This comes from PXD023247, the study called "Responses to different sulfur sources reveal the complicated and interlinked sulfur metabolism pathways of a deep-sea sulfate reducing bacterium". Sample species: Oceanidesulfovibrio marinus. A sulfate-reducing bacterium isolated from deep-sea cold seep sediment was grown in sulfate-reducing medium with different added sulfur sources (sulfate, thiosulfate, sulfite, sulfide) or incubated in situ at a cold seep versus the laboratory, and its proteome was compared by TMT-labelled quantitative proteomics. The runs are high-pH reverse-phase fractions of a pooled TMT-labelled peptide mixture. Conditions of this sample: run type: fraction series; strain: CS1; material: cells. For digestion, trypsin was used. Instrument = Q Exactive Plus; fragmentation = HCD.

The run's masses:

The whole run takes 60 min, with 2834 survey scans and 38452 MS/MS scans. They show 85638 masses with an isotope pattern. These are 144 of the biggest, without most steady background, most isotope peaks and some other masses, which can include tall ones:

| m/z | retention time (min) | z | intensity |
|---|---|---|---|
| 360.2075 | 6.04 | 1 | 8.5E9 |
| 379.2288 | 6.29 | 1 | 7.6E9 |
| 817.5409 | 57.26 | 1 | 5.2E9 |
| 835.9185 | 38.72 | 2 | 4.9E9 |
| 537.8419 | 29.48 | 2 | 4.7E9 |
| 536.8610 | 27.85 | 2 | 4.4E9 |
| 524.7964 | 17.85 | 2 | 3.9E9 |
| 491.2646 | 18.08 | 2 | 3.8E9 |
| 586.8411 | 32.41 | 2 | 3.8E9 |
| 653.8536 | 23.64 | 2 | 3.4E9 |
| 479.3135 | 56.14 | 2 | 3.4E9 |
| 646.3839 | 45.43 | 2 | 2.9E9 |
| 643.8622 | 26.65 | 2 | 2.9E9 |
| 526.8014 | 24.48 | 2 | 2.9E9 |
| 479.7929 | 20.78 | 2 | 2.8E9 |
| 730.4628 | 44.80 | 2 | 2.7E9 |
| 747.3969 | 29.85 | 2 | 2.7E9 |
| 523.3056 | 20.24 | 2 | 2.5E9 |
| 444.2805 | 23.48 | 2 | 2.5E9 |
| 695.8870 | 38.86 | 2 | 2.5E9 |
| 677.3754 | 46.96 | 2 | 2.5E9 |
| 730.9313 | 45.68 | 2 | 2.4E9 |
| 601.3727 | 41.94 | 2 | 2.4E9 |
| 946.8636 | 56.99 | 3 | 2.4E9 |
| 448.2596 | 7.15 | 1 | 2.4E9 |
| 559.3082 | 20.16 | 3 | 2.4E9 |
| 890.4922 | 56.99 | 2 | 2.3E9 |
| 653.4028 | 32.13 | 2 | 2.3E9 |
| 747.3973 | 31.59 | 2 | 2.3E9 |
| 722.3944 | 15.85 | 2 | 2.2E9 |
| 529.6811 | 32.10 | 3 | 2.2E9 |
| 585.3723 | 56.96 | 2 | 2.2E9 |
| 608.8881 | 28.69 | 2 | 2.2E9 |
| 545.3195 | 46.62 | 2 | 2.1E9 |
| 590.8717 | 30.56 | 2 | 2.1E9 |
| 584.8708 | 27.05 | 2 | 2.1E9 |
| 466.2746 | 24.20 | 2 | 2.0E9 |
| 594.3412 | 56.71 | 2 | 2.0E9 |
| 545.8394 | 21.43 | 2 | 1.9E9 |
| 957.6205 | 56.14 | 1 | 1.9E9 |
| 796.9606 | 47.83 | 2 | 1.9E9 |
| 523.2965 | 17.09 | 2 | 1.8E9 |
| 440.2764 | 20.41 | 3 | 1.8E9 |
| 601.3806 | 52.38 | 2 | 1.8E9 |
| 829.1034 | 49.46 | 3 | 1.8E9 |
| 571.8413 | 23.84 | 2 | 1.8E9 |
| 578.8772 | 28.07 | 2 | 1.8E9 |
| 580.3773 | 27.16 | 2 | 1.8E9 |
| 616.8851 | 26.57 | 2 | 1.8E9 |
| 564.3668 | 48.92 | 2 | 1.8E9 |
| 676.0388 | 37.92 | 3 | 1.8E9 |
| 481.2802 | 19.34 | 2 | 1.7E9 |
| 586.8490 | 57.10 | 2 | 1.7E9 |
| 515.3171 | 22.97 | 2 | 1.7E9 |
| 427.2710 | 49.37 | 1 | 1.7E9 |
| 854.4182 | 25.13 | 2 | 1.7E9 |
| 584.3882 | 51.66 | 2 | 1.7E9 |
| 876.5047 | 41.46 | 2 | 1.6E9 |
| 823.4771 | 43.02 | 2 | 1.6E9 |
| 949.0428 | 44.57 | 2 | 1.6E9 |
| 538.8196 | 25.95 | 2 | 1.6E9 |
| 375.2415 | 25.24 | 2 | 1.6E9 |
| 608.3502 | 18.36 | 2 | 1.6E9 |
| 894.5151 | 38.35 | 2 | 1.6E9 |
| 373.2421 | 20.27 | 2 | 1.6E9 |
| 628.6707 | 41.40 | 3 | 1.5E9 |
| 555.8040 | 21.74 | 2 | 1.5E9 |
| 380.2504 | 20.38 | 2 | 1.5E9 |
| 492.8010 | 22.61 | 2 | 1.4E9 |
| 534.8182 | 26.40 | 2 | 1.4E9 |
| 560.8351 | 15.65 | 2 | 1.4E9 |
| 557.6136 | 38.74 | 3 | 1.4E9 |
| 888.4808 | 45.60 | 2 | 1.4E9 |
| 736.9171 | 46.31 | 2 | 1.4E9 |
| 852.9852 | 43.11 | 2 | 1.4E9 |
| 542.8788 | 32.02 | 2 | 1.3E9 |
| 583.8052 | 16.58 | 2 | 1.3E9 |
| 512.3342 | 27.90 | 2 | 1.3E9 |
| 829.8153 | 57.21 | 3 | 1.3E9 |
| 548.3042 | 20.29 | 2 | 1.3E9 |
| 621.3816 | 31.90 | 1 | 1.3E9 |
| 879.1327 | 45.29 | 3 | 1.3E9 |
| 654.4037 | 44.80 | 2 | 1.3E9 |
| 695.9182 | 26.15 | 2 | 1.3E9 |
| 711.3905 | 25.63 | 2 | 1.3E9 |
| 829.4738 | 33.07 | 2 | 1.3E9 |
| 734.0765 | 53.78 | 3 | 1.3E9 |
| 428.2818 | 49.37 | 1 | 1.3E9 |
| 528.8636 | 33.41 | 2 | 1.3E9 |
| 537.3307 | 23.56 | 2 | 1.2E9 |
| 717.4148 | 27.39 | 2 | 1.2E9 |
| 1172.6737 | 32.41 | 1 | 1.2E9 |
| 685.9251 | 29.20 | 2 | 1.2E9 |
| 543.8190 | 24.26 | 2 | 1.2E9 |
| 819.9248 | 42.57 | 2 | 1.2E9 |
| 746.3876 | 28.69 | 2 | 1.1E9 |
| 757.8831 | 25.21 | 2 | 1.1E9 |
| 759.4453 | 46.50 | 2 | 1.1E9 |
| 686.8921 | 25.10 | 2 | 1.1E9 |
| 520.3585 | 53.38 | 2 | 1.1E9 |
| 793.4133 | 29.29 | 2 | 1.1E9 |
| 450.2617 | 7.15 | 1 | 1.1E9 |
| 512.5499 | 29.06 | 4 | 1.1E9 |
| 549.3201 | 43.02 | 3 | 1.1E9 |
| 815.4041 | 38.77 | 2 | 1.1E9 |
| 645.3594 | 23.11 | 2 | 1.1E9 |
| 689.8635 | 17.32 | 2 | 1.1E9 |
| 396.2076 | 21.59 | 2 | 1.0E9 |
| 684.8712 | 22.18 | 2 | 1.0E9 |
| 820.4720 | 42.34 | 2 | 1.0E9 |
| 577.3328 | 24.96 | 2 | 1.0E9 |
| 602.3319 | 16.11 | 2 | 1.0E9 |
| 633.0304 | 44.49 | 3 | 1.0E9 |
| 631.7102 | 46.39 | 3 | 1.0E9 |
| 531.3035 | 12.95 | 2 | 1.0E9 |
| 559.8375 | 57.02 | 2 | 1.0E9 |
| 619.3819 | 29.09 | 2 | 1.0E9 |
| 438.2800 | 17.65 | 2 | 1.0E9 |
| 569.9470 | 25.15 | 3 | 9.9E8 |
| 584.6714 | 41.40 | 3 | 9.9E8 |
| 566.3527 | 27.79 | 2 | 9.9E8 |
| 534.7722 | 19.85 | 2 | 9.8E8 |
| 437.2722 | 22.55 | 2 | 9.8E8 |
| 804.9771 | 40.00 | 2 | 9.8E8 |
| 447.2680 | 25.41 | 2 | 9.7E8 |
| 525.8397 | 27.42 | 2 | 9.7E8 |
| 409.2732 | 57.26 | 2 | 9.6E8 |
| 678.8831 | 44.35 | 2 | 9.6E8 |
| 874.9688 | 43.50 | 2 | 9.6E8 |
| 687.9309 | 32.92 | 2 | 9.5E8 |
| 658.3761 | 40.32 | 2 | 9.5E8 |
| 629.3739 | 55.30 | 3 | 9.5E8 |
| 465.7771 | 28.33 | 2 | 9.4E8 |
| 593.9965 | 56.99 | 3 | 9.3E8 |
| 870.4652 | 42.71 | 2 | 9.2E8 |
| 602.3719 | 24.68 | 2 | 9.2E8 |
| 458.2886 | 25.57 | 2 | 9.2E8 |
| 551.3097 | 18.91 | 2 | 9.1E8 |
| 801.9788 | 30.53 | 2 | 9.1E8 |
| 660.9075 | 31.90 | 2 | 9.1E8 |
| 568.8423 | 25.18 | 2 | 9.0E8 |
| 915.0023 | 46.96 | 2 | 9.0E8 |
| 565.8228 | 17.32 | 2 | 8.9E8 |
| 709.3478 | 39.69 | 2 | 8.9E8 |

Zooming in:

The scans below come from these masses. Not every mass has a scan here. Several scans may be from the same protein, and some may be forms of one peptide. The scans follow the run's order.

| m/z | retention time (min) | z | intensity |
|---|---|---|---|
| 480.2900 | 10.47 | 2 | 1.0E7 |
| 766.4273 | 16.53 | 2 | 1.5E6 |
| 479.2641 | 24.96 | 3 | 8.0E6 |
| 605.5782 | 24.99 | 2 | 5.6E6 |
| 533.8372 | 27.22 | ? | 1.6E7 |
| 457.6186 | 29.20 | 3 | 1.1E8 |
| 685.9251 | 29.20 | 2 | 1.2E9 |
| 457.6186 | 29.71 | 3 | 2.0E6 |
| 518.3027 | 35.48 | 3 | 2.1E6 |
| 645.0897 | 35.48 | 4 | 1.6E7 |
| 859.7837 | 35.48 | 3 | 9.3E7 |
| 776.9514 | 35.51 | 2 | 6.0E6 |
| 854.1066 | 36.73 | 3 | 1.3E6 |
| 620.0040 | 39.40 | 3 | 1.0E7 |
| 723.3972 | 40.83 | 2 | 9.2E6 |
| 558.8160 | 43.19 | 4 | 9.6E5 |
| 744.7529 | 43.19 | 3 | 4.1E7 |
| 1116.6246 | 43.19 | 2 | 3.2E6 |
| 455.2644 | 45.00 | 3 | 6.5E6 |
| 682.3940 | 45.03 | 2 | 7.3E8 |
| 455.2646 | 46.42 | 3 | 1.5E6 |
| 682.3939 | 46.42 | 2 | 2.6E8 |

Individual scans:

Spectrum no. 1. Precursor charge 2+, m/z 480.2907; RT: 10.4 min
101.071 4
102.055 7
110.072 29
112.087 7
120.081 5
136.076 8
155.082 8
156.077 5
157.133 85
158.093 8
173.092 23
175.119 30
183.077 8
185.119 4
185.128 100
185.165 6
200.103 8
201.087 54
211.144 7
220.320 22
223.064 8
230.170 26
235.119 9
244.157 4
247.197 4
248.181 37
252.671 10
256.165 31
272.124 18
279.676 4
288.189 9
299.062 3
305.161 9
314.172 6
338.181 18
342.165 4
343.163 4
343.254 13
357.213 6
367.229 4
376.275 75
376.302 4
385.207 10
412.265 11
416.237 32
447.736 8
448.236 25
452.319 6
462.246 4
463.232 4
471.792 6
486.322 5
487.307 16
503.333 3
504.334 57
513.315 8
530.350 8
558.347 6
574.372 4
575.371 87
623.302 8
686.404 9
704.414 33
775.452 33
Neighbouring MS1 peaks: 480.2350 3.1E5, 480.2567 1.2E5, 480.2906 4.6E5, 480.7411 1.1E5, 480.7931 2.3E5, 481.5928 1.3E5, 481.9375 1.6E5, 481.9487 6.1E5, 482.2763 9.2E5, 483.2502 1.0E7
Labelled peaks:
376.28 → y1 +K[+229.1629]
504.33 → y2 +Q
575.37 → y3 +A
704.41 → y4 +E
775.45 → y5 +A
185.13 → b2 +AL
256.17 → b3 +A
385.21 → b4 +E
486.32 → y2-H2O
487.31 → y2-NH3
558.35 → y3-NH3
686.40 → y4-H2O
157.13 → a2
357.21 → a4
173.09 → int. AE-CO
183.08 → int. AE-H2O
200.10 → int. AQ
201.09 → int. AE
272.12 → int. AEA
314.17 → int. LAE
101.07 → immonium Q
102.06 → immonium E
230.17 → whole tag
Peptide: ALAEAQK[+229.1629]
Posterior probability: 98%

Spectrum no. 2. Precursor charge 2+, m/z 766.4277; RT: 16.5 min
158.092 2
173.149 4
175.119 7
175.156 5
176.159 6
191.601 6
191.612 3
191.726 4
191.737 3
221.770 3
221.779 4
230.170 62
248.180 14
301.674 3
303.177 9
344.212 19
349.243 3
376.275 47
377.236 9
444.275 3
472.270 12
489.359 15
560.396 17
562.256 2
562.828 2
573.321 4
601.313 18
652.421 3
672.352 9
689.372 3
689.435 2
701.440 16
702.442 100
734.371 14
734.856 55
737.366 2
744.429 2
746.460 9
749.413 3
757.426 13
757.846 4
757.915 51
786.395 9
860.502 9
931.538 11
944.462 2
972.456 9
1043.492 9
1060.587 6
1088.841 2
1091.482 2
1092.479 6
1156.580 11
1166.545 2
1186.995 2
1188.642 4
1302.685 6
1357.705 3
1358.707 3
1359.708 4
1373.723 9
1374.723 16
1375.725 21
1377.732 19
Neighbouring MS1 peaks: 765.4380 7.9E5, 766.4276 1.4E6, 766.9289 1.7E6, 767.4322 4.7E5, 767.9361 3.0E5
Labelled peaks:
376.28 → y1 +K[+229.1629]
489.36 → y2 +L
560.40 → y3 +A
689.44 → y4 +E
746.46 → y5 +G
860.50 → y6 +N
931.54 → y7 +A
1060.59 → y8 +E
1188.64 → y9 +Q
344.21 → b1 +[+229.1629]-N
472.27 → b2 +Q
601.31 → b3 +E
672.35 → b4 +A
786.40 → b5 +N
972.46 → b7 +GE
1043.49 → b8 +A
1156.58 → b9 +L
444.28 → a2
573.32 → a3
944.46 → a7
757.43 → prec-H2O^2
757.92 → prec-NH3^2
230.17 → whole tag
Peptide: [+229.1629]-NQEANGEALK[+229.1629]
Posterior probability: 99%

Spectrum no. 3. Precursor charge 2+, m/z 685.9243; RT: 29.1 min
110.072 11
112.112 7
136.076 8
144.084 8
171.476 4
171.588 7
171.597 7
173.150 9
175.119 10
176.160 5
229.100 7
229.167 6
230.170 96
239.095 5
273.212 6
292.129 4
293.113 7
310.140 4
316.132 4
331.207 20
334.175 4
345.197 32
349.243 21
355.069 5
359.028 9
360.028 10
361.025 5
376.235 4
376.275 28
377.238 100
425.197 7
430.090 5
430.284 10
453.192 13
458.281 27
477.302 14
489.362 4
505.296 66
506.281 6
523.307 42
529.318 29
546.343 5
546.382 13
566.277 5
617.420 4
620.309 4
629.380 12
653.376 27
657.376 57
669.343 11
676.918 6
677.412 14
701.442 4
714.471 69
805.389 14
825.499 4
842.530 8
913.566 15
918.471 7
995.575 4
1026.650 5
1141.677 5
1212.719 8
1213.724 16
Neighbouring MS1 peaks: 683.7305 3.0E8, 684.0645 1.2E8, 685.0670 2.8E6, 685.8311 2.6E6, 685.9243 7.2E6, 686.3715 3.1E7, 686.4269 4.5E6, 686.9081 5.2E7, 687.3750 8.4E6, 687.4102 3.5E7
Labelled peaks:
376.28 → y1 +K[+229.1629]
489.36 → y2 +L
546.38 → y3 +G
617.42 → y4 +A
714.47 → y5 +P
842.53 → y6 +Q
913.57 → y7 +A
1026.65 → y8 +I
345.20 → b1 +[+229.1629]-D
458.28 → b2 +I
529.32 → b3 +A
657.38 → b4 +Q
995.58 → b8
825.50 → y6-NH3
430.28 → a2
629.38 → a4
676.92 → prec-H2O^2
677.41 → prec-NH3^2
230.17 → whole tag
Peptide: [+229.1629]-DIAQPAGLK[+229.1629]
Posterior probability: 99%

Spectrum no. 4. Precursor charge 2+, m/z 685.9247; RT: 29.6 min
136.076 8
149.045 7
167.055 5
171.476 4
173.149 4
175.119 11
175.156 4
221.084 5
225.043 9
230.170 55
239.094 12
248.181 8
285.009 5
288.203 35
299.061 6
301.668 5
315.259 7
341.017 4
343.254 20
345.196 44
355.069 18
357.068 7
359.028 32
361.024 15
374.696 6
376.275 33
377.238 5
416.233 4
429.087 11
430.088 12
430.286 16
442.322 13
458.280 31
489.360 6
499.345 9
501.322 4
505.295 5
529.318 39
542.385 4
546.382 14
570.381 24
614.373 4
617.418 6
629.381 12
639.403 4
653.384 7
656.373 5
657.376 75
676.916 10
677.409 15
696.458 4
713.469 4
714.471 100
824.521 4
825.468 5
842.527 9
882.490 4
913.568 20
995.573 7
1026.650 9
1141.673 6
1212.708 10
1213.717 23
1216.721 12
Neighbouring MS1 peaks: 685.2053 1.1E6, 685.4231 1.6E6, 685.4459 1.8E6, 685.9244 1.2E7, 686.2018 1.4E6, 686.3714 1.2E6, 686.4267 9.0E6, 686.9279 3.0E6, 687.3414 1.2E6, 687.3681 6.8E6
Same precursor as scan 3. Recurring here: scan 3's y1, y2, y3, y4, y5, y6, y7 and y8.
Labelled peaks:
376.28 → y1 +K[+229.1629]
489.36 → y2 +L
546.38 → y3 +G
617.42 → y4 +A
714.47 → y5 +P
842.53 → y6 +Q
913.57 → y7 +A
1026.65 → y8 +I
345.20 → b1 +[+229.1629]-D
458.28 → b2 +I
529.32 → b3 +A
657.38 → b4 +Q
825.47 → b6 +PA
882.49 → b7 +G
995.57 → b8 +L
430.29 → a2
501.32 → a3
629.38 → a4
676.92 → prec-H2O^2
677.41 → prec-NH3^2
230.17 → whole tag
Peptide: [+229.1629]-DIAQPAGLK[+229.1629]
Posterior probability: 99%

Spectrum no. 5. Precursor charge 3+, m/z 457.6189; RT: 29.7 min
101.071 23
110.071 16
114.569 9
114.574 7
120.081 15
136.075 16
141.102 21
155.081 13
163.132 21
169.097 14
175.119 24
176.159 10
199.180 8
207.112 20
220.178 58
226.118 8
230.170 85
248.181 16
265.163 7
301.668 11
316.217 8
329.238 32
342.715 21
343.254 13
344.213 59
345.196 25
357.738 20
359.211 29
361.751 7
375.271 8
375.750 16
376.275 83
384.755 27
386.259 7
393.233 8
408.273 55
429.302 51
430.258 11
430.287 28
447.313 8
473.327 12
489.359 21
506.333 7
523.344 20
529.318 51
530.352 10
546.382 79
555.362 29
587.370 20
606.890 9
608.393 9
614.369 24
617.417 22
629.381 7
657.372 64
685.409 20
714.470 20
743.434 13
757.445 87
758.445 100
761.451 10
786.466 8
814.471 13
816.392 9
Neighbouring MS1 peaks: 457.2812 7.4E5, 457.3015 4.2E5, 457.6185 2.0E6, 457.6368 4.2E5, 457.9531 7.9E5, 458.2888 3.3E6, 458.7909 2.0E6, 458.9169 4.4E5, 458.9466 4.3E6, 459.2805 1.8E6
The same neutral mass as scan 4, at another charge and at about the same time. Recurring here: scan 4's b1, b3, b4, y1, y2, y3, y4 and y5.
Labelled peaks:
376.28 → y1 +K[+229.1629]
489.36 → y2 +L
546.38 → y3 +G
617.42 → y4 +A
714.47 → y5 +P
357.74 → y5^2
345.20 → b1 +[+229.1629]-D
529.32 → b3 +IA
657.37 → b4 +Q
430.29 → a2
629.38 → a4
226.12 → int. PAG
101.07 → immonium Q
230.17 → whole tag
Peptide: [+229.1629]-DIAQPAGLK[+229.1629]
Posterior probability: 99%

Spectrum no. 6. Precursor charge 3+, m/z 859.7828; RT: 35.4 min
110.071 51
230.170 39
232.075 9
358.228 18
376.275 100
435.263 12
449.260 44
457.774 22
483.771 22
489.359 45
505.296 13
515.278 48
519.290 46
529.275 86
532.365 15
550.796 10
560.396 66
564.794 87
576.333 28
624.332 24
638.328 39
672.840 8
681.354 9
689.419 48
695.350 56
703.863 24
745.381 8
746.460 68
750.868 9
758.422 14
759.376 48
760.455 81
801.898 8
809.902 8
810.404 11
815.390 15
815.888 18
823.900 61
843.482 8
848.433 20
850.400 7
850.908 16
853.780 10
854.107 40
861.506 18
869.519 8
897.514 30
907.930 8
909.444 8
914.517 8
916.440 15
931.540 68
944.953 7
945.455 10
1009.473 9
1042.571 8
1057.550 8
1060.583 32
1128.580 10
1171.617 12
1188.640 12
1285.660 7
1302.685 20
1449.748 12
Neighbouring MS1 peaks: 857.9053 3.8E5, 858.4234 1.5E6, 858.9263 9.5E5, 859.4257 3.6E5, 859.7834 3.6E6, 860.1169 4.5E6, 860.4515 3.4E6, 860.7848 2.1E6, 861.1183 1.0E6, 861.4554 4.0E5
Relative to scan 2, this peptide measures about 1045.49 Da heavier. Recurring here: scan 2's y1, y2, y3, y5, y7, y8 and y9.
Labelled peaks:
376.28 → y1 +K[+229.1629]
489.36 → y2 +L
560.40 → y3 +A
746.46 → y5 +GE
931.54 → y7 +AN
1060.58 → y8 +E
1188.64 → y9 +Q
1302.69 → y10 +N
1449.75 → y11 +F
909.44 → y14^2 +HC[+57.0215]A
358.23 → b1 +[+229.1629]-Q
505.30 → b2 +F
576.33 → b3 +A
689.42 → b4 +I
760.46 → b5 +A
897.51 → b6 +H
449.26 → b6^2
1057.55 → b7 +C[+57.0215]
529.28 → b7^2
1128.58 → b8 +A
564.79 → b8^2
638.33 → b9^2 +F
695.35 → b10^2 +N
759.38 → b11^2 +Q
823.90 → b12^2 +E
916.44 → b14^2 +AN
944.95 → b15^2 +G
1009.47 → b16^2 +E
843.48 → y6-NH3
914.52 → y7-NH3
1042.57 → y8-H2O
1171.62 → y9-NH3
1285.66 → y10-NH3
750.87 → b11-NH3^2
815.39 → b12-NH3^2
850.91 → b13-NH3^2
907.93 → b14-NH3^2
869.52 → a6
853.78 → prec-H2O^3
854.11 → prec-NH3^3
232.08 → int. C[+57.0215]A
110.07 → immonium H
230.17 → whole tag
815.89 → b12-NH3^2+i
945.46 → b15^2+i
Peptide: [+229.1629]-QFAIAHC[+57.0215]AFNQEANGEALK[+229.1629]
Posterior probability: 99%

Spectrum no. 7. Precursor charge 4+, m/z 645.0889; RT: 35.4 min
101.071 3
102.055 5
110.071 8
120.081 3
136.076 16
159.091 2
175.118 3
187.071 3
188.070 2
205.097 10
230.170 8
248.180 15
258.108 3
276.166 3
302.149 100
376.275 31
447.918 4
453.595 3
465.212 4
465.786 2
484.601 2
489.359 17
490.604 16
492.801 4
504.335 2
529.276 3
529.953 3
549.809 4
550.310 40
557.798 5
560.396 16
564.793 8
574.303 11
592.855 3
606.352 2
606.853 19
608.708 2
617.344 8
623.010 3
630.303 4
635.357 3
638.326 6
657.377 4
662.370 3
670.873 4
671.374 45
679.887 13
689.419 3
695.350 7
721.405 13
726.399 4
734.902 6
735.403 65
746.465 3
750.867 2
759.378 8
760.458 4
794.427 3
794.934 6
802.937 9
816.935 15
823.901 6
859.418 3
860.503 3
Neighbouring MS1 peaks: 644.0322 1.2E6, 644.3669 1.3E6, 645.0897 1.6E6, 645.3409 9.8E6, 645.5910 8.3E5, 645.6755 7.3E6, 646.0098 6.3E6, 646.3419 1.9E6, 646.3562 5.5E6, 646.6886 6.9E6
Same neutral mass as scan 6, at another charge and at about the same time. Recurring here: scan 6's b9^2, b10^2, b11^2, b12^2, y1, y2, y3 and y5.
Labelled peaks:
376.28 → y1 +K[+229.1629]
489.36 → y2 +L
560.40 → y3 +A
746.47 → y5 +GE
860.50 → y6 +N
689.42 → b4
760.46 → b5 +A
529.28 → b7^2 +HC[+57.0215]
564.79 → b8^2 +A
638.33 → b9^2 +F
695.35 → b10^2 +N
759.38 → b11^2 +Q
823.90 → b12^2 +E
859.42 → b13^2 +A
750.87 → b11-NH3^2
258.11 → int. GEA
101.07 → immonium Q
102.06 → immonium E
110.07 → immonium H
120.08 → immonium F
230.17 → whole tag
Peptide: [+229.1629]-QFAIAHC[+57.0215]AFNQEANGEALK[+229.1629]
Posterior probability: 99%

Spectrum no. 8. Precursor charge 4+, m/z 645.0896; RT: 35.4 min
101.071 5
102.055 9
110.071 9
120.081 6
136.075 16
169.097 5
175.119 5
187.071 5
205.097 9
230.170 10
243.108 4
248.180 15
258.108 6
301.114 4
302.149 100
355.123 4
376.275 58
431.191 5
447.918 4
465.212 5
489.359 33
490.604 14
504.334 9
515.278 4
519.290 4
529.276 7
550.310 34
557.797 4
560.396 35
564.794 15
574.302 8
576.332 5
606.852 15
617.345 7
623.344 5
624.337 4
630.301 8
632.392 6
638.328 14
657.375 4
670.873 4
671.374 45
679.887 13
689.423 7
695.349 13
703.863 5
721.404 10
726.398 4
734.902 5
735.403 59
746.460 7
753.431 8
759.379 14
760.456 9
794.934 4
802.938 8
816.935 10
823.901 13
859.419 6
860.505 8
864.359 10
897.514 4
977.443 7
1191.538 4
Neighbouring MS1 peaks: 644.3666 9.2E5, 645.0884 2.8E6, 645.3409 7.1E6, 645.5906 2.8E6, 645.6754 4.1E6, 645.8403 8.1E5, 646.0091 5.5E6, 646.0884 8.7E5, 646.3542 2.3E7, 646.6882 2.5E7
Same neutral mass as scan 6, at another charge and at about the same time. The peaks in common include that scan's b9^2, b10^2, b11^2, b12^2, y1, y2, y3 and y5.
Labelled peaks:
376.28 → y1 +K[+229.1629]
489.36 → y2 +L
560.40 → y3 +A
746.46 → y5 +GE
860.51 → y6 +N
576.33 → b3 +[+229.1629]-QFA
689.42 → b4 +I
760.46 → b5 +A
897.51 → b6 +H
529.28 → b7^2 +C[+57.0215]
564.79 → b8^2 +A
638.33 → b9^2 +F
695.35 → b10^2 +N
759.38 → b11^2 +Q
823.90 → b12^2 +E
859.42 → b13^2 +A
243.11 → int. ANG
258.11 → int. GEA
301.11 → int. NGE
101.07 → immonium Q
102.06 → immonium E
110.07 → immonium H
120.08 → immonium F
230.17 → whole tag
Peptide: [+229.1629]-QFAIAHC[+57.0215]AFNQEANGEALK[+229.1629]
Posterior probability: 99%
Likely interfering peptide: [+229.1629]-DM[+15.9949]QDELVDLQQK[+229.1629], charge 3, m/z 646.01; its peaks: y2 504.33, y3 632.39, b5 864.36, b6 977.44, b8 1191.54

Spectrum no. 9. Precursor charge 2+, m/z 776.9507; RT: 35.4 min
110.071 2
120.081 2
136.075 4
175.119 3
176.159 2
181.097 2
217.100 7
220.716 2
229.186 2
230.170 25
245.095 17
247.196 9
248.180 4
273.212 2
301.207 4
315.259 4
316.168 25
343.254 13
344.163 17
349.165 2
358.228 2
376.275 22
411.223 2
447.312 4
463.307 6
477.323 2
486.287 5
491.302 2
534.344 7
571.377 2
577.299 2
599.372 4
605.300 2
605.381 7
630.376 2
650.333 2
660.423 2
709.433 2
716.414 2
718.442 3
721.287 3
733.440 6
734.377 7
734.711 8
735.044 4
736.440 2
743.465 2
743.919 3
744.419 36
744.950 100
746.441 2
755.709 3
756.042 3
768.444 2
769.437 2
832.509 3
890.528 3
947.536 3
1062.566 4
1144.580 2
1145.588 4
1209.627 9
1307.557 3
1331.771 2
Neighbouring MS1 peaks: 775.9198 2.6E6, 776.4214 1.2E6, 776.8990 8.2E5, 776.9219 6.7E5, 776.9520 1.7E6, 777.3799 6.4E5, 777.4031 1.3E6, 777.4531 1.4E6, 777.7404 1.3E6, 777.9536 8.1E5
Labelled peaks:
376.28 → y1 +K[+229.1629]
447.31 → y2 +A
660.42 → y4 +NV
301.21 → b1 +[+229.1629]-A
358.23 → b2 +G
486.29 → b3 +Q
599.37 → b4 +I
746.44 → b5 +F
743.47 → y5-CH4SO
890.53 → y6-CH4SO
273.21 → a1
571.38 → a4
718.44 → a5
744.95 → prec-CH4SO^2
120.08 → immonium F
230.17 → whole tag
Peptide: [+229.1629]-AGQIFM[+15.9949]NVAK[+229.1629]
Posterior probability: 90%

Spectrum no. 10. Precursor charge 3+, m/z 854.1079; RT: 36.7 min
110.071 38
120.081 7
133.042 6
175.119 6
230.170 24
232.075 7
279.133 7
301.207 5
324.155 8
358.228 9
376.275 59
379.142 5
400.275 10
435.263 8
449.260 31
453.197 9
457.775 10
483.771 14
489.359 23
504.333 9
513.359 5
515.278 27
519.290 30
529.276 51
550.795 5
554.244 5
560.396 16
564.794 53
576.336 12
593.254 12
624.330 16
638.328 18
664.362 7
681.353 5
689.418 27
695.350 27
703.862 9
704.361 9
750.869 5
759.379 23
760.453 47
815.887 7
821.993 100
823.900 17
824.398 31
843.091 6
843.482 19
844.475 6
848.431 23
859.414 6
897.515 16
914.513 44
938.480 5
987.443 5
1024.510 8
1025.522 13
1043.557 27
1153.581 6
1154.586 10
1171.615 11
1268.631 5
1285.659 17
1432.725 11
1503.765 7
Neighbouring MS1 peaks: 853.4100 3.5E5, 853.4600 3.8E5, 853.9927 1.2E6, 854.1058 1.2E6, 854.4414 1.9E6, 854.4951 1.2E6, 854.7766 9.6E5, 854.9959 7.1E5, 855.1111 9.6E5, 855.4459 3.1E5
Against scan 7, the neutral mass is about 17.02 Da lighter. Recurring here: scan 7's b9^2, b10^2, b11^2, b12^2, b13^2, y1, y2 and y3. Moved by the same mass: scan 7's y6 to 843.48.
Labelled peaks:
376.28 → y1 +K[+229.1629]
489.36 → y2 +L
560.40 → y3 +A
843.48 → y6 +N[-17.0265]GE
914.51 → y7 +A
1043.56 → y8 +E
1171.62 → y9 +Q
1285.66 → y10 +N
1432.73 → y11 +F
1503.77 → y12 +A
358.23 → b1 +[+229.1629]-Q
576.34 → b3 +FA
689.42 → b4 +I
760.45 → b5 +A
897.52 → b6 +H
449.26 → b6^2
529.28 → b7^2 +C[+57.0215]
564.79 → b8^2 +A
638.33 → b9^2 +F
695.35 → b10^2 +N
759.38 → b11^2 +Q
823.90 → b12^2 +E
859.41 → b13^2 +A
1154.59 → y9-NH3
1268.63 → y10-NH3
750.87 → b11-NH3^2
848.43 → prec-NH3^3
232.08 → int. C[+57.0215]A
379.14 → int. C[+57.0215]AF
110.07 → immonium H
120.08 → immonium F
133.04 → immonium C(cam)
230.17 → whole tag
824.40 → b12^2+i
Peptide: [+229.1629]-QFAIAHC[+57.0215]AFNQEAN[-17.0265]GEALK[+229.1629]
Posterior probability: 70%
Also possible: other (30%)

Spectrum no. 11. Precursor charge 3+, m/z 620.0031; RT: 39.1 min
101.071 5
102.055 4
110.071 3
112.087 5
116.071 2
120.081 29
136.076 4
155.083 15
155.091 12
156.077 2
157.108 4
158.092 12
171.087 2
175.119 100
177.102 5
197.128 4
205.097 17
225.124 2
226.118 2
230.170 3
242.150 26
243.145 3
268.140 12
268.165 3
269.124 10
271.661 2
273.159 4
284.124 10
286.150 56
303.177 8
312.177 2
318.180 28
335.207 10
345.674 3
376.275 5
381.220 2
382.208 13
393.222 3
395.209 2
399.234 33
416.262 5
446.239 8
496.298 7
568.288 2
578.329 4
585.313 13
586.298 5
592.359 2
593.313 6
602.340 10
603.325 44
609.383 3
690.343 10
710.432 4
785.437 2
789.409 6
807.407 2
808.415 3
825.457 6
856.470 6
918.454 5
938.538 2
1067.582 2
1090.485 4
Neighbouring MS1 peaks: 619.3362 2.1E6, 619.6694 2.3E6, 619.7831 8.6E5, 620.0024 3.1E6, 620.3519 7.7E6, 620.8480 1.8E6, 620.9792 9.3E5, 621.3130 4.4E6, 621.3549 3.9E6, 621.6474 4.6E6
Labelled peaks:
175.12 → y1 +R
312.18 → y2 +H
496.30 → y4 +LA
609.38 → y5 +I
710.43 → y6 +T
825.46 → y7 +D
938.54 → y8 +L
1067.58 → y9 +E
690.34 → b5
789.41 → b6 +V
918.45 → b7 +E
157.11 → y1-H2O
158.09 → y1-NH3
592.36 → y5-NH3
102.06 → immonium E
110.07 → immonium H
112.09 → immonium R-NH3
230.17 → whole tag
Peptide: [+229.1629]-SVC[+57.0215]GGVELDTILAHR at M+2
Posterior probability: 99%

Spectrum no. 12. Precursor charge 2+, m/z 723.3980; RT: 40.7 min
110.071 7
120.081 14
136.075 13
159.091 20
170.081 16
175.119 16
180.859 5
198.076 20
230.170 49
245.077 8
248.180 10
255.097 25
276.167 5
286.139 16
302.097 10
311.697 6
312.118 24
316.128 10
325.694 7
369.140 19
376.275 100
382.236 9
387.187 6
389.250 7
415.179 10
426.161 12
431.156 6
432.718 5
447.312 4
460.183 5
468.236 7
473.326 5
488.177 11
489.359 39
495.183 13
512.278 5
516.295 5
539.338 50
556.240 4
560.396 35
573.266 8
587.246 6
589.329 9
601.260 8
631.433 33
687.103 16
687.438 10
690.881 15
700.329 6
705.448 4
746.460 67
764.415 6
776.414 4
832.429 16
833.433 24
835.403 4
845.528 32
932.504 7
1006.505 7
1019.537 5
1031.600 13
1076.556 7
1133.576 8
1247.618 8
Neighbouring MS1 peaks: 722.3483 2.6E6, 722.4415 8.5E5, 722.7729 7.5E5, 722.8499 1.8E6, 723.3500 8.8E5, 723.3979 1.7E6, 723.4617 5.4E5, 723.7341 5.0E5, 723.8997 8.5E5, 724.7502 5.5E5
Labelled peaks:
376.28 → y1 +K[+229.1629]
489.36 → y2 +L
560.40 → y3 +A
631.43 → y4 +A
746.46 → y5 +D
845.53 → y6 +V
1031.60 → y7 +W
286.14 → b3 +IGD
415.18 → b4 +E
601.26 → b5 +W
700.33 → b6 +V
387.19 → a4
573.27 → a5
302.10 → int. GDE
431.16 → int. DEW
488.18 → int. GDEW
159.09 → immonium W
230.17 → whole tag
Peptide: IGDEWVDAALK[+229.1629]
Posterior probability: 99%

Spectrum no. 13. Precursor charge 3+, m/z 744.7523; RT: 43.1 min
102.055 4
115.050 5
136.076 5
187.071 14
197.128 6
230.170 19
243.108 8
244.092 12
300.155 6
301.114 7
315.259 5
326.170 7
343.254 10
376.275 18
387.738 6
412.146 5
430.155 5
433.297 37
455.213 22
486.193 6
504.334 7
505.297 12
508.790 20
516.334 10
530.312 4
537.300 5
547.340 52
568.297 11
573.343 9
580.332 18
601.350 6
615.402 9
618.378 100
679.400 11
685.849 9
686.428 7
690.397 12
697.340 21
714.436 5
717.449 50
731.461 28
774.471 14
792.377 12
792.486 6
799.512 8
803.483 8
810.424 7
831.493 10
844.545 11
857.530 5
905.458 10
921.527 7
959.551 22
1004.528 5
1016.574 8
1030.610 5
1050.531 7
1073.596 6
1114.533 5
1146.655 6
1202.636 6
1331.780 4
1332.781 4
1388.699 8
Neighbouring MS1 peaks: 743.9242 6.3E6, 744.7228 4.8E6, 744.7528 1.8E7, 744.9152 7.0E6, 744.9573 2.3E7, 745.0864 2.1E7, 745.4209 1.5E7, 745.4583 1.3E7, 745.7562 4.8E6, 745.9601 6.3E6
Labelled peaks:
376.28 → y1 +K[+229.1629]
433.30 → y2 +G
547.34 → y3 +N
731.46 → y5 +LA
844.55 → y6 +L
1030.61 → y8 +GE
580.33 → y9^2 +E
505.30 → b3 +[+229.1629]-GAF
618.38 → b4 +I
717.45 → b5 +V
774.47 → b6 +G
831.49 → b7 +G
959.55 → b8 +Q
1016.57 → b9 +G
1073.60 → b10 +G
1202.64 → b11 +E
1388.70 → b13 +GE
530.31 → y3-NH3
601.35 → y4-NH3
714.44 → y5-NH3
115.05 → int. GG
187.07 → int. GE
243.11 → int. GGQ
244.09 → int. GGE
300.16 → int. GEL
301.11 → int. GGEG
102.06 → immonium E
230.17 → whole tag
Peptide: [+229.1629]-GAFIVGGQGGEGELLANGK[+229.1629]
Posterior probability: 99%
Likely interfering peptide: [+229.1629]-LTEIIGEAGK[+229.1629], charge 2, m/z 744.96; its peaks: y3 504.33, b3 573.34, b4 686.43, y5 690.40, b5 799.51, y6 803.48, y9 1146.66

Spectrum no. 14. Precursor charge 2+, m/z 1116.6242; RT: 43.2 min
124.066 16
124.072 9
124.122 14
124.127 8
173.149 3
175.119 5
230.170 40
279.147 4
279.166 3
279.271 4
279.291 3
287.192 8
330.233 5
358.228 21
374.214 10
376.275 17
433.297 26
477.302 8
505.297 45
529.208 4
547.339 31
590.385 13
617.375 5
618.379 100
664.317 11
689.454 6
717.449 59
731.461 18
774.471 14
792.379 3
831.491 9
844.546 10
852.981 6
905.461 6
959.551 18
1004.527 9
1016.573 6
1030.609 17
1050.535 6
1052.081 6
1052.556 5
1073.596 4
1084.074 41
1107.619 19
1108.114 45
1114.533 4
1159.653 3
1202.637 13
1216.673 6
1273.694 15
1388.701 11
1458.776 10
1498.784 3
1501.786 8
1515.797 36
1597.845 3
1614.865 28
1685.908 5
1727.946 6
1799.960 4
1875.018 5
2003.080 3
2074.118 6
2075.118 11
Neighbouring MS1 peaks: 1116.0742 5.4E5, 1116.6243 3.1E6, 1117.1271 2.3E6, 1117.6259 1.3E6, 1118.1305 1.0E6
The same neutral mass as scan 13, at another charge and at about the same time. Shared peaks include scan 13's b11, b13, y1, y2, y3, y5, y6 and y8.
Labelled peaks:
376.28 → y1 +K[+229.1629]
433.30 → y2 +G
547.34 → y3 +N
731.46 → y5 +LA
844.55 → y6 +L
1030.61 → y8 +GE
1159.65 → y9 +E
1216.67 → y10 +G
1273.69 → y11 +G
1458.78 → y13 +GQ
1515.80 → y14 +G
1727.95 → y16 +IV
1875.02 → y17 +F
287.19 → b1 +[+229.1629]-G
358.23 → b2 +A
505.30 → b3 +F
618.38 → b4 +I
717.45 → b5 +V
774.47 → b6 +G
831.49 → b7 +G
959.55 → b8 +Q
1016.57 → b9 +G
1073.60 → b10 +G
1202.64 → b11 +E
1388.70 → b13 +GE
1501.79 → b14 +L
1614.87 → b15 +L
1685.91 → b16 +A
1799.96 → b17 +N
1597.85 → b15-NH3
330.23 → a2
477.30 → a3
590.39 → a4
689.45 → a5
1107.62 → prec-H2O^2
1108.11 → prec-NH3^2
230.17 → whole tag
Peptide: [+229.1629]-GAFIVGGQGGEGELLANGK[+229.1629]
Posterior probability: 99%

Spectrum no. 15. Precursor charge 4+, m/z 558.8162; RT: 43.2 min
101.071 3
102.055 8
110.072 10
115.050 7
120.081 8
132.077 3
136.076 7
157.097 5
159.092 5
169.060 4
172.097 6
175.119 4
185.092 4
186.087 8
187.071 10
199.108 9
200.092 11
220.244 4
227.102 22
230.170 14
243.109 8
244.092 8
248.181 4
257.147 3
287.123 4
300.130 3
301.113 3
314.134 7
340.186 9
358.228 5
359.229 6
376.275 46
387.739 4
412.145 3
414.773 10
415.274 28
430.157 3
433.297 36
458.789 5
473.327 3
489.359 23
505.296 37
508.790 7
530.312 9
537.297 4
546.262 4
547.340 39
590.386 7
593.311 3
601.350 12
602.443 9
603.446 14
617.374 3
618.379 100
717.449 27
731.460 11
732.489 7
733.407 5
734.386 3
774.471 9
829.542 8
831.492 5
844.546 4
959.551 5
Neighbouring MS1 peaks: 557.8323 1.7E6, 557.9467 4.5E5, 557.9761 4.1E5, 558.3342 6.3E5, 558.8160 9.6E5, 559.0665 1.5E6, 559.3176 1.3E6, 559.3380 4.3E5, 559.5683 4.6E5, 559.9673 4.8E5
The same neutral mass as scan 13, at another charge and at about the same time. Shared peaks include that scan's b6, b7, b8, y1, y2, y3, y5 and y6.
Labelled peaks:
376.28 → y1 +K[+229.1629]
433.30 → y2 +G
547.34 → y3 +N
731.46 → y5 +LA
844.55 → y6 +L
358.23 → b2 +[+229.1629]-GA
505.30 → b3 +F
618.38 → b4 +I
717.45 → b5 +V
774.47 → b6 +G
831.49 → b7 +G
959.55 → b8 +Q
530.31 → y3-NH3
601.35 → y4-NH3
590.39 → a4
115.05 → int. GG
157.10 → int. VG
169.06 → int. GE-H2O
186.09 → int. GQ
187.07 → int. GE
243.11 → int. GGQ
244.09 → int. GGE
300.13 → int. GGQG
301.11 → int. GGEG
101.07 → immonium Q
102.06 → immonium E
120.08 → immonium F
230.17 → whole tag
Peptide: [+229.1629]-GAFIVGGQGGEGELLANGK[+229.1629]
Posterior probability: 99%

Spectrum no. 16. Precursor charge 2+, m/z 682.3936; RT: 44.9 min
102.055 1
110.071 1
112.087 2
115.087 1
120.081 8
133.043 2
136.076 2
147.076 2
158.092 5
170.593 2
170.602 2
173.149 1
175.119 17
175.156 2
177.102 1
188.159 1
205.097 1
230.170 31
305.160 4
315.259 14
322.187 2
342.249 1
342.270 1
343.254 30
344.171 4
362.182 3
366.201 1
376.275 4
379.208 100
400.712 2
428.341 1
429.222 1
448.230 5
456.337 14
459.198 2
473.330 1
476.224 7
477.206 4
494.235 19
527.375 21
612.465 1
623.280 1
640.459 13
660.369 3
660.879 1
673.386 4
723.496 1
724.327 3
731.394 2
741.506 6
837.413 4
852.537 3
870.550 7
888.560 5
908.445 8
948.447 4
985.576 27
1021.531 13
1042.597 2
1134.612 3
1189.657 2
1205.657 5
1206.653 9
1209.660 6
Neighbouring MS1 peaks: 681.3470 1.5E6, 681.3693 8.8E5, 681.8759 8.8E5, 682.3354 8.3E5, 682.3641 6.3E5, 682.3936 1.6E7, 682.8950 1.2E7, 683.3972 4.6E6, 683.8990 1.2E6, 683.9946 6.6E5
Labelled peaks:
175.12 → y1 +R
322.19 → y2 +F
379.21 → y3 +G
494.24 → y4 +N[+0.9840]
623.28 → y5 +E
724.33 → y6 +T
837.41 → y7 +I
908.45 → y8 +A
1021.53 → y9 +L
343.25 → b1 +[+229.1629]-I
456.34 → b2 +L
527.38 → b3 +A
640.46 → b4 +I
741.51 → b5 +T
870.55 → b6 +E
985.58 → b7 +N[+0.9840]
1042.60 → b8 +G
1189.66 → b9 +F
158.09 → y1-NH3
305.16 → y2-NH3
362.18 → y3-NH3
476.22 → y4-H2O
477.21 → y4-NH3
723.50 → b5-H2O
852.54 → b6-H2O
315.26 → a1
428.34 → a2
612.47 → a4
673.39 → prec-H2O^2
177.10 → int. GF-CO
205.10 → int. GF
102.06 → immonium E
112.09 → immonium R-NH3
120.08 → immonium F
230.17 → whole tag
Peptide: [+229.1629]-ILAITEN[+0.9840]GFR
Posterior probability: 99%

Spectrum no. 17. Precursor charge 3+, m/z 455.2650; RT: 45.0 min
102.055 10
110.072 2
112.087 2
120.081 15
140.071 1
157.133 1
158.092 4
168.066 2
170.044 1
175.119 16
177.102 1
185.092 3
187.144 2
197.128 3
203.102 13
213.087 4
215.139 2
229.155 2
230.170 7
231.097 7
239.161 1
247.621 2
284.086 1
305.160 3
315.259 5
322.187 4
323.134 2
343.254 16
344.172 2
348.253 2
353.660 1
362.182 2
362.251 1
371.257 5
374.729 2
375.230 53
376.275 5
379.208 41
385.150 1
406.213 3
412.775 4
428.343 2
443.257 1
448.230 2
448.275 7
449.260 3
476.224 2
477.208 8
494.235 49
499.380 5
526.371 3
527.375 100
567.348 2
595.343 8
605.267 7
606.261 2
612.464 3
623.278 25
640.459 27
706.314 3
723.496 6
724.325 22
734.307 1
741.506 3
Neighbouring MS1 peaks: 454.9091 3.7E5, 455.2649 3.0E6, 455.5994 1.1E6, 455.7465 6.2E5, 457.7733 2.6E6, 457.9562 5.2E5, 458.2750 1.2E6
Same neutral mass as scan 16, in a different charge state and at about the same time. The peaks in common include that scan's b4, b5, y1, y2, y3, y4, y5 and y6.
Labelled peaks:
175.12 → y1 +R
322.19 → y2 +F
379.21 → y3 +G
494.24 → y4 +N[+0.9840]
247.62 → y4^2
623.28 → y5 +E
724.33 → y6 +T
343.25 → b1 +[+229.1629]-I
527.38 → b3 +LA
640.46 → b4 +I
741.51 → b5 +T
158.09 → y1-NH3
305.16 → y2-NH3
362.18 → y3-NH3
476.22 → y4-H2O
477.21 → y4-NH3
605.27 → y5-H2O
706.31 → y6-H2O
353.66 → y6-H2O^2
723.50 → b5-H2O
315.26 → a1
428.34 → a2
499.38 → a3
612.46 → a4
449.26 → prec-H2O^3
187.14 → int. IT-CO
197.13 → int. IT-H2O
203.10 → int. TE-CO
213.09 → int. TE-H2O
215.14 → int. IT
231.10 → int. TE
102.06 → immonium E
112.09 → immonium R-NH3
120.08 → immonium F
230.17 → whole tag
Peptide: [+229.1629]-ILAITEN[+0.9840]GFR
Posterior probability: 99%

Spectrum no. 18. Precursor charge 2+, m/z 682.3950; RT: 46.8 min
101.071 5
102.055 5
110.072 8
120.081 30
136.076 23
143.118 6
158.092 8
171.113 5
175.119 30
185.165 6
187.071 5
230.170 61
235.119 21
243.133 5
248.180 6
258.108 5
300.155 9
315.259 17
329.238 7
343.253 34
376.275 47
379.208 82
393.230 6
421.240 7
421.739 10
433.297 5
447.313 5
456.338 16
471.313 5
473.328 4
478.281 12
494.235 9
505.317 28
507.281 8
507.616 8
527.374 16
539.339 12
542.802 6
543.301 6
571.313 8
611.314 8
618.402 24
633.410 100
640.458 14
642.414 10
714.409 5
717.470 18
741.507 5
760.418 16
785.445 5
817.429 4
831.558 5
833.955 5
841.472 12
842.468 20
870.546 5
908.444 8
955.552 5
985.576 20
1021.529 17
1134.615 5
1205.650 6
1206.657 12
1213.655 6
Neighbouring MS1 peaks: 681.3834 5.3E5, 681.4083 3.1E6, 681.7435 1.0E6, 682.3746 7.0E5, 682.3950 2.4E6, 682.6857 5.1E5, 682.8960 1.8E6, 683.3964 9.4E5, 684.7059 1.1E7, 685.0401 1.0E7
Same neutral mass as scan 17, at another charge, but 2 min later. Recurring here: that scan's b1, b3, b4, b5, y1, y3 and y4.
Labelled peaks:
175.12 → y1 +R
379.21 → y3 +GF
494.24 → y4 +N[+0.9840]
908.44 → y8
1021.53 → y9 +L
343.25 → b1 +[+229.1629]-I
456.34 → b2 +L
527.37 → b3 +A
640.46 → b4 +I
741.51 → b5 +T
870.55 → b6 +E
985.58 → b7 +N[+0.9840]
158.09 → y1-NH3
315.26 → a1
102.06 → immonium E
120.08 → immonium F
230.17 → whole tag
Peptide: [+229.1629]-ILAITEN[+0.9840]GFR
Posterior probability: 99%

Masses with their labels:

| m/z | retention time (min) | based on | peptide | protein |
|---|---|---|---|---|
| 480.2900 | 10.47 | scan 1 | ALAEAQK[+229.1629] | C4-dicarboxylate ABC transporter substrate-binding protein (A0A6P1ZLW4) |
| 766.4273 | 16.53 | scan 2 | [+229.1629]-NQEANGEALK[+229.1629] | C4-dicarboxylate ABC transporter substrate-binding protein (A0A6P1ZLW4) |
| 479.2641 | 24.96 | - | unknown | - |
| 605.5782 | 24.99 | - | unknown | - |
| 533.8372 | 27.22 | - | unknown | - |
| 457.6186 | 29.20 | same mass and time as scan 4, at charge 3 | [+229.1629]-DIAQPAGLK[+229.1629] | C4-dicarboxylate ABC transporter substrate-binding protein (A0A6P1ZLW4) |
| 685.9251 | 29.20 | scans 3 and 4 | [+229.1629]-DIAQPAGLK[+229.1629] | C4-dicarboxylate ABC transporter substrate-binding protein (A0A6P1ZLW4) |
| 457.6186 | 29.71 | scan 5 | [+229.1629]-DIAQPAGLK[+229.1629] | C4-dicarboxylate ABC transporter substrate-binding protein (A0A6P1ZLW4) |
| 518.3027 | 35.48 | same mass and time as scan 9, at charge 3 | [+229.1629]-AGQIFM[+15.9949]NVAK[+229.1629] | C4-dicarboxylate ABC transporter substrate-binding protein (A0A6P1ZLW4) |
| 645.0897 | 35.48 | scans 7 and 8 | [+229.1629]-QFAIAHC[+57.0215]AFNQEANGEALK[+229.1629] | C4-dicarboxylate ABC transporter substrate-binding protein (A0A6P1ZLW4) |
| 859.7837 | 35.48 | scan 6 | [+229.1629]-QFAIAHC[+57.0215]AFNQEANGEALK[+229.1629] | C4-dicarboxylate ABC transporter substrate-binding protein (A0A6P1ZLW4) |
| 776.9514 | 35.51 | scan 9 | [+229.1629]-AGQIFM[+15.9949]NVAK[+229.1629] | C4-dicarboxylate ABC transporter substrate-binding protein (A0A6P1ZLW4) |
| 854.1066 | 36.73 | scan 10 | [+229.1629]-QFAIAHC[+57.0215]AFNQEAN[-17.0265]GEALK[+229.1629] (uncertain) | C4-dicarboxylate ABC transporter substrate-binding protein (A0A6P1ZLW4), if the peptide is right |
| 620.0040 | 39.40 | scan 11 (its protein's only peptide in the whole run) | [+229.1629]-SVC[+57.0215]GGVELDTILAHR at M+2 | Slipin family protein (A0A6P1ZNI5) (rests on one peptide) |
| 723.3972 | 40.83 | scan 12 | IGDEWVDAALK[+229.1629] | C4-dicarboxylate ABC transporter substrate-binding protein (A0A6P1ZLW4) |
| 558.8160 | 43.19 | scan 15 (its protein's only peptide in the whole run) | [+229.1629]-GAFIVGGQGGEGELLANGK[+229.1629] | Twin-arginine translocation pathway signal protein (A0ABX6NEK2) (rests on one peptide) |
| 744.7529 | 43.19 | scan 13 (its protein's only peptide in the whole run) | [+229.1629]-GAFIVGGQGGEGELLANGK[+229.1629] | Twin-arginine translocation pathway signal protein (A0ABX6NEK2) (rests on one peptide) |
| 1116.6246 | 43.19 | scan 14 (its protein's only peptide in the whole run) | [+229.1629]-GAFIVGGQGGEGELLANGK[+229.1629] | Twin-arginine translocation pathway signal protein (A0ABX6NEK2) (rests on one peptide) |
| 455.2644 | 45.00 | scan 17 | [+229.1629]-ILAITEN[+0.9840]GFR | C4-dicarboxylate ABC transporter substrate-binding protein (A0A6P1ZLW4) |
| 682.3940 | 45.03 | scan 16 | [+229.1629]-ILAITEN[+0.9840]GFR | C4-dicarboxylate ABC transporter substrate-binding protein (A0A6P1ZLW4) |
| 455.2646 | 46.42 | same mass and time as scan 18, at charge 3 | [+229.1629]-ILAITEN[+0.9840]GFR | C4-dicarboxylate ABC transporter substrate-binding protein (A0A6P1ZLW4) |
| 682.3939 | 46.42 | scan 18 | [+229.1629]-ILAITEN[+0.9840]GFR | C4-dicarboxylate ABC transporter substrate-binding protein (A0A6P1ZLW4) |

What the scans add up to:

- Scans 1, 2, 3, 4, 5, 6, 7, 8, 9, 12, 16, 17 and 18: 7 peptides of C4-dicarboxylate ABC transporter substrate-binding protein (DQK91_02430, A0A6P1ZLW4). These scans cover residues 45-54, 142-151, 265-283, 305-313, 319-329 and 356-362 of its 362 residues. Scan 10 may belong here too.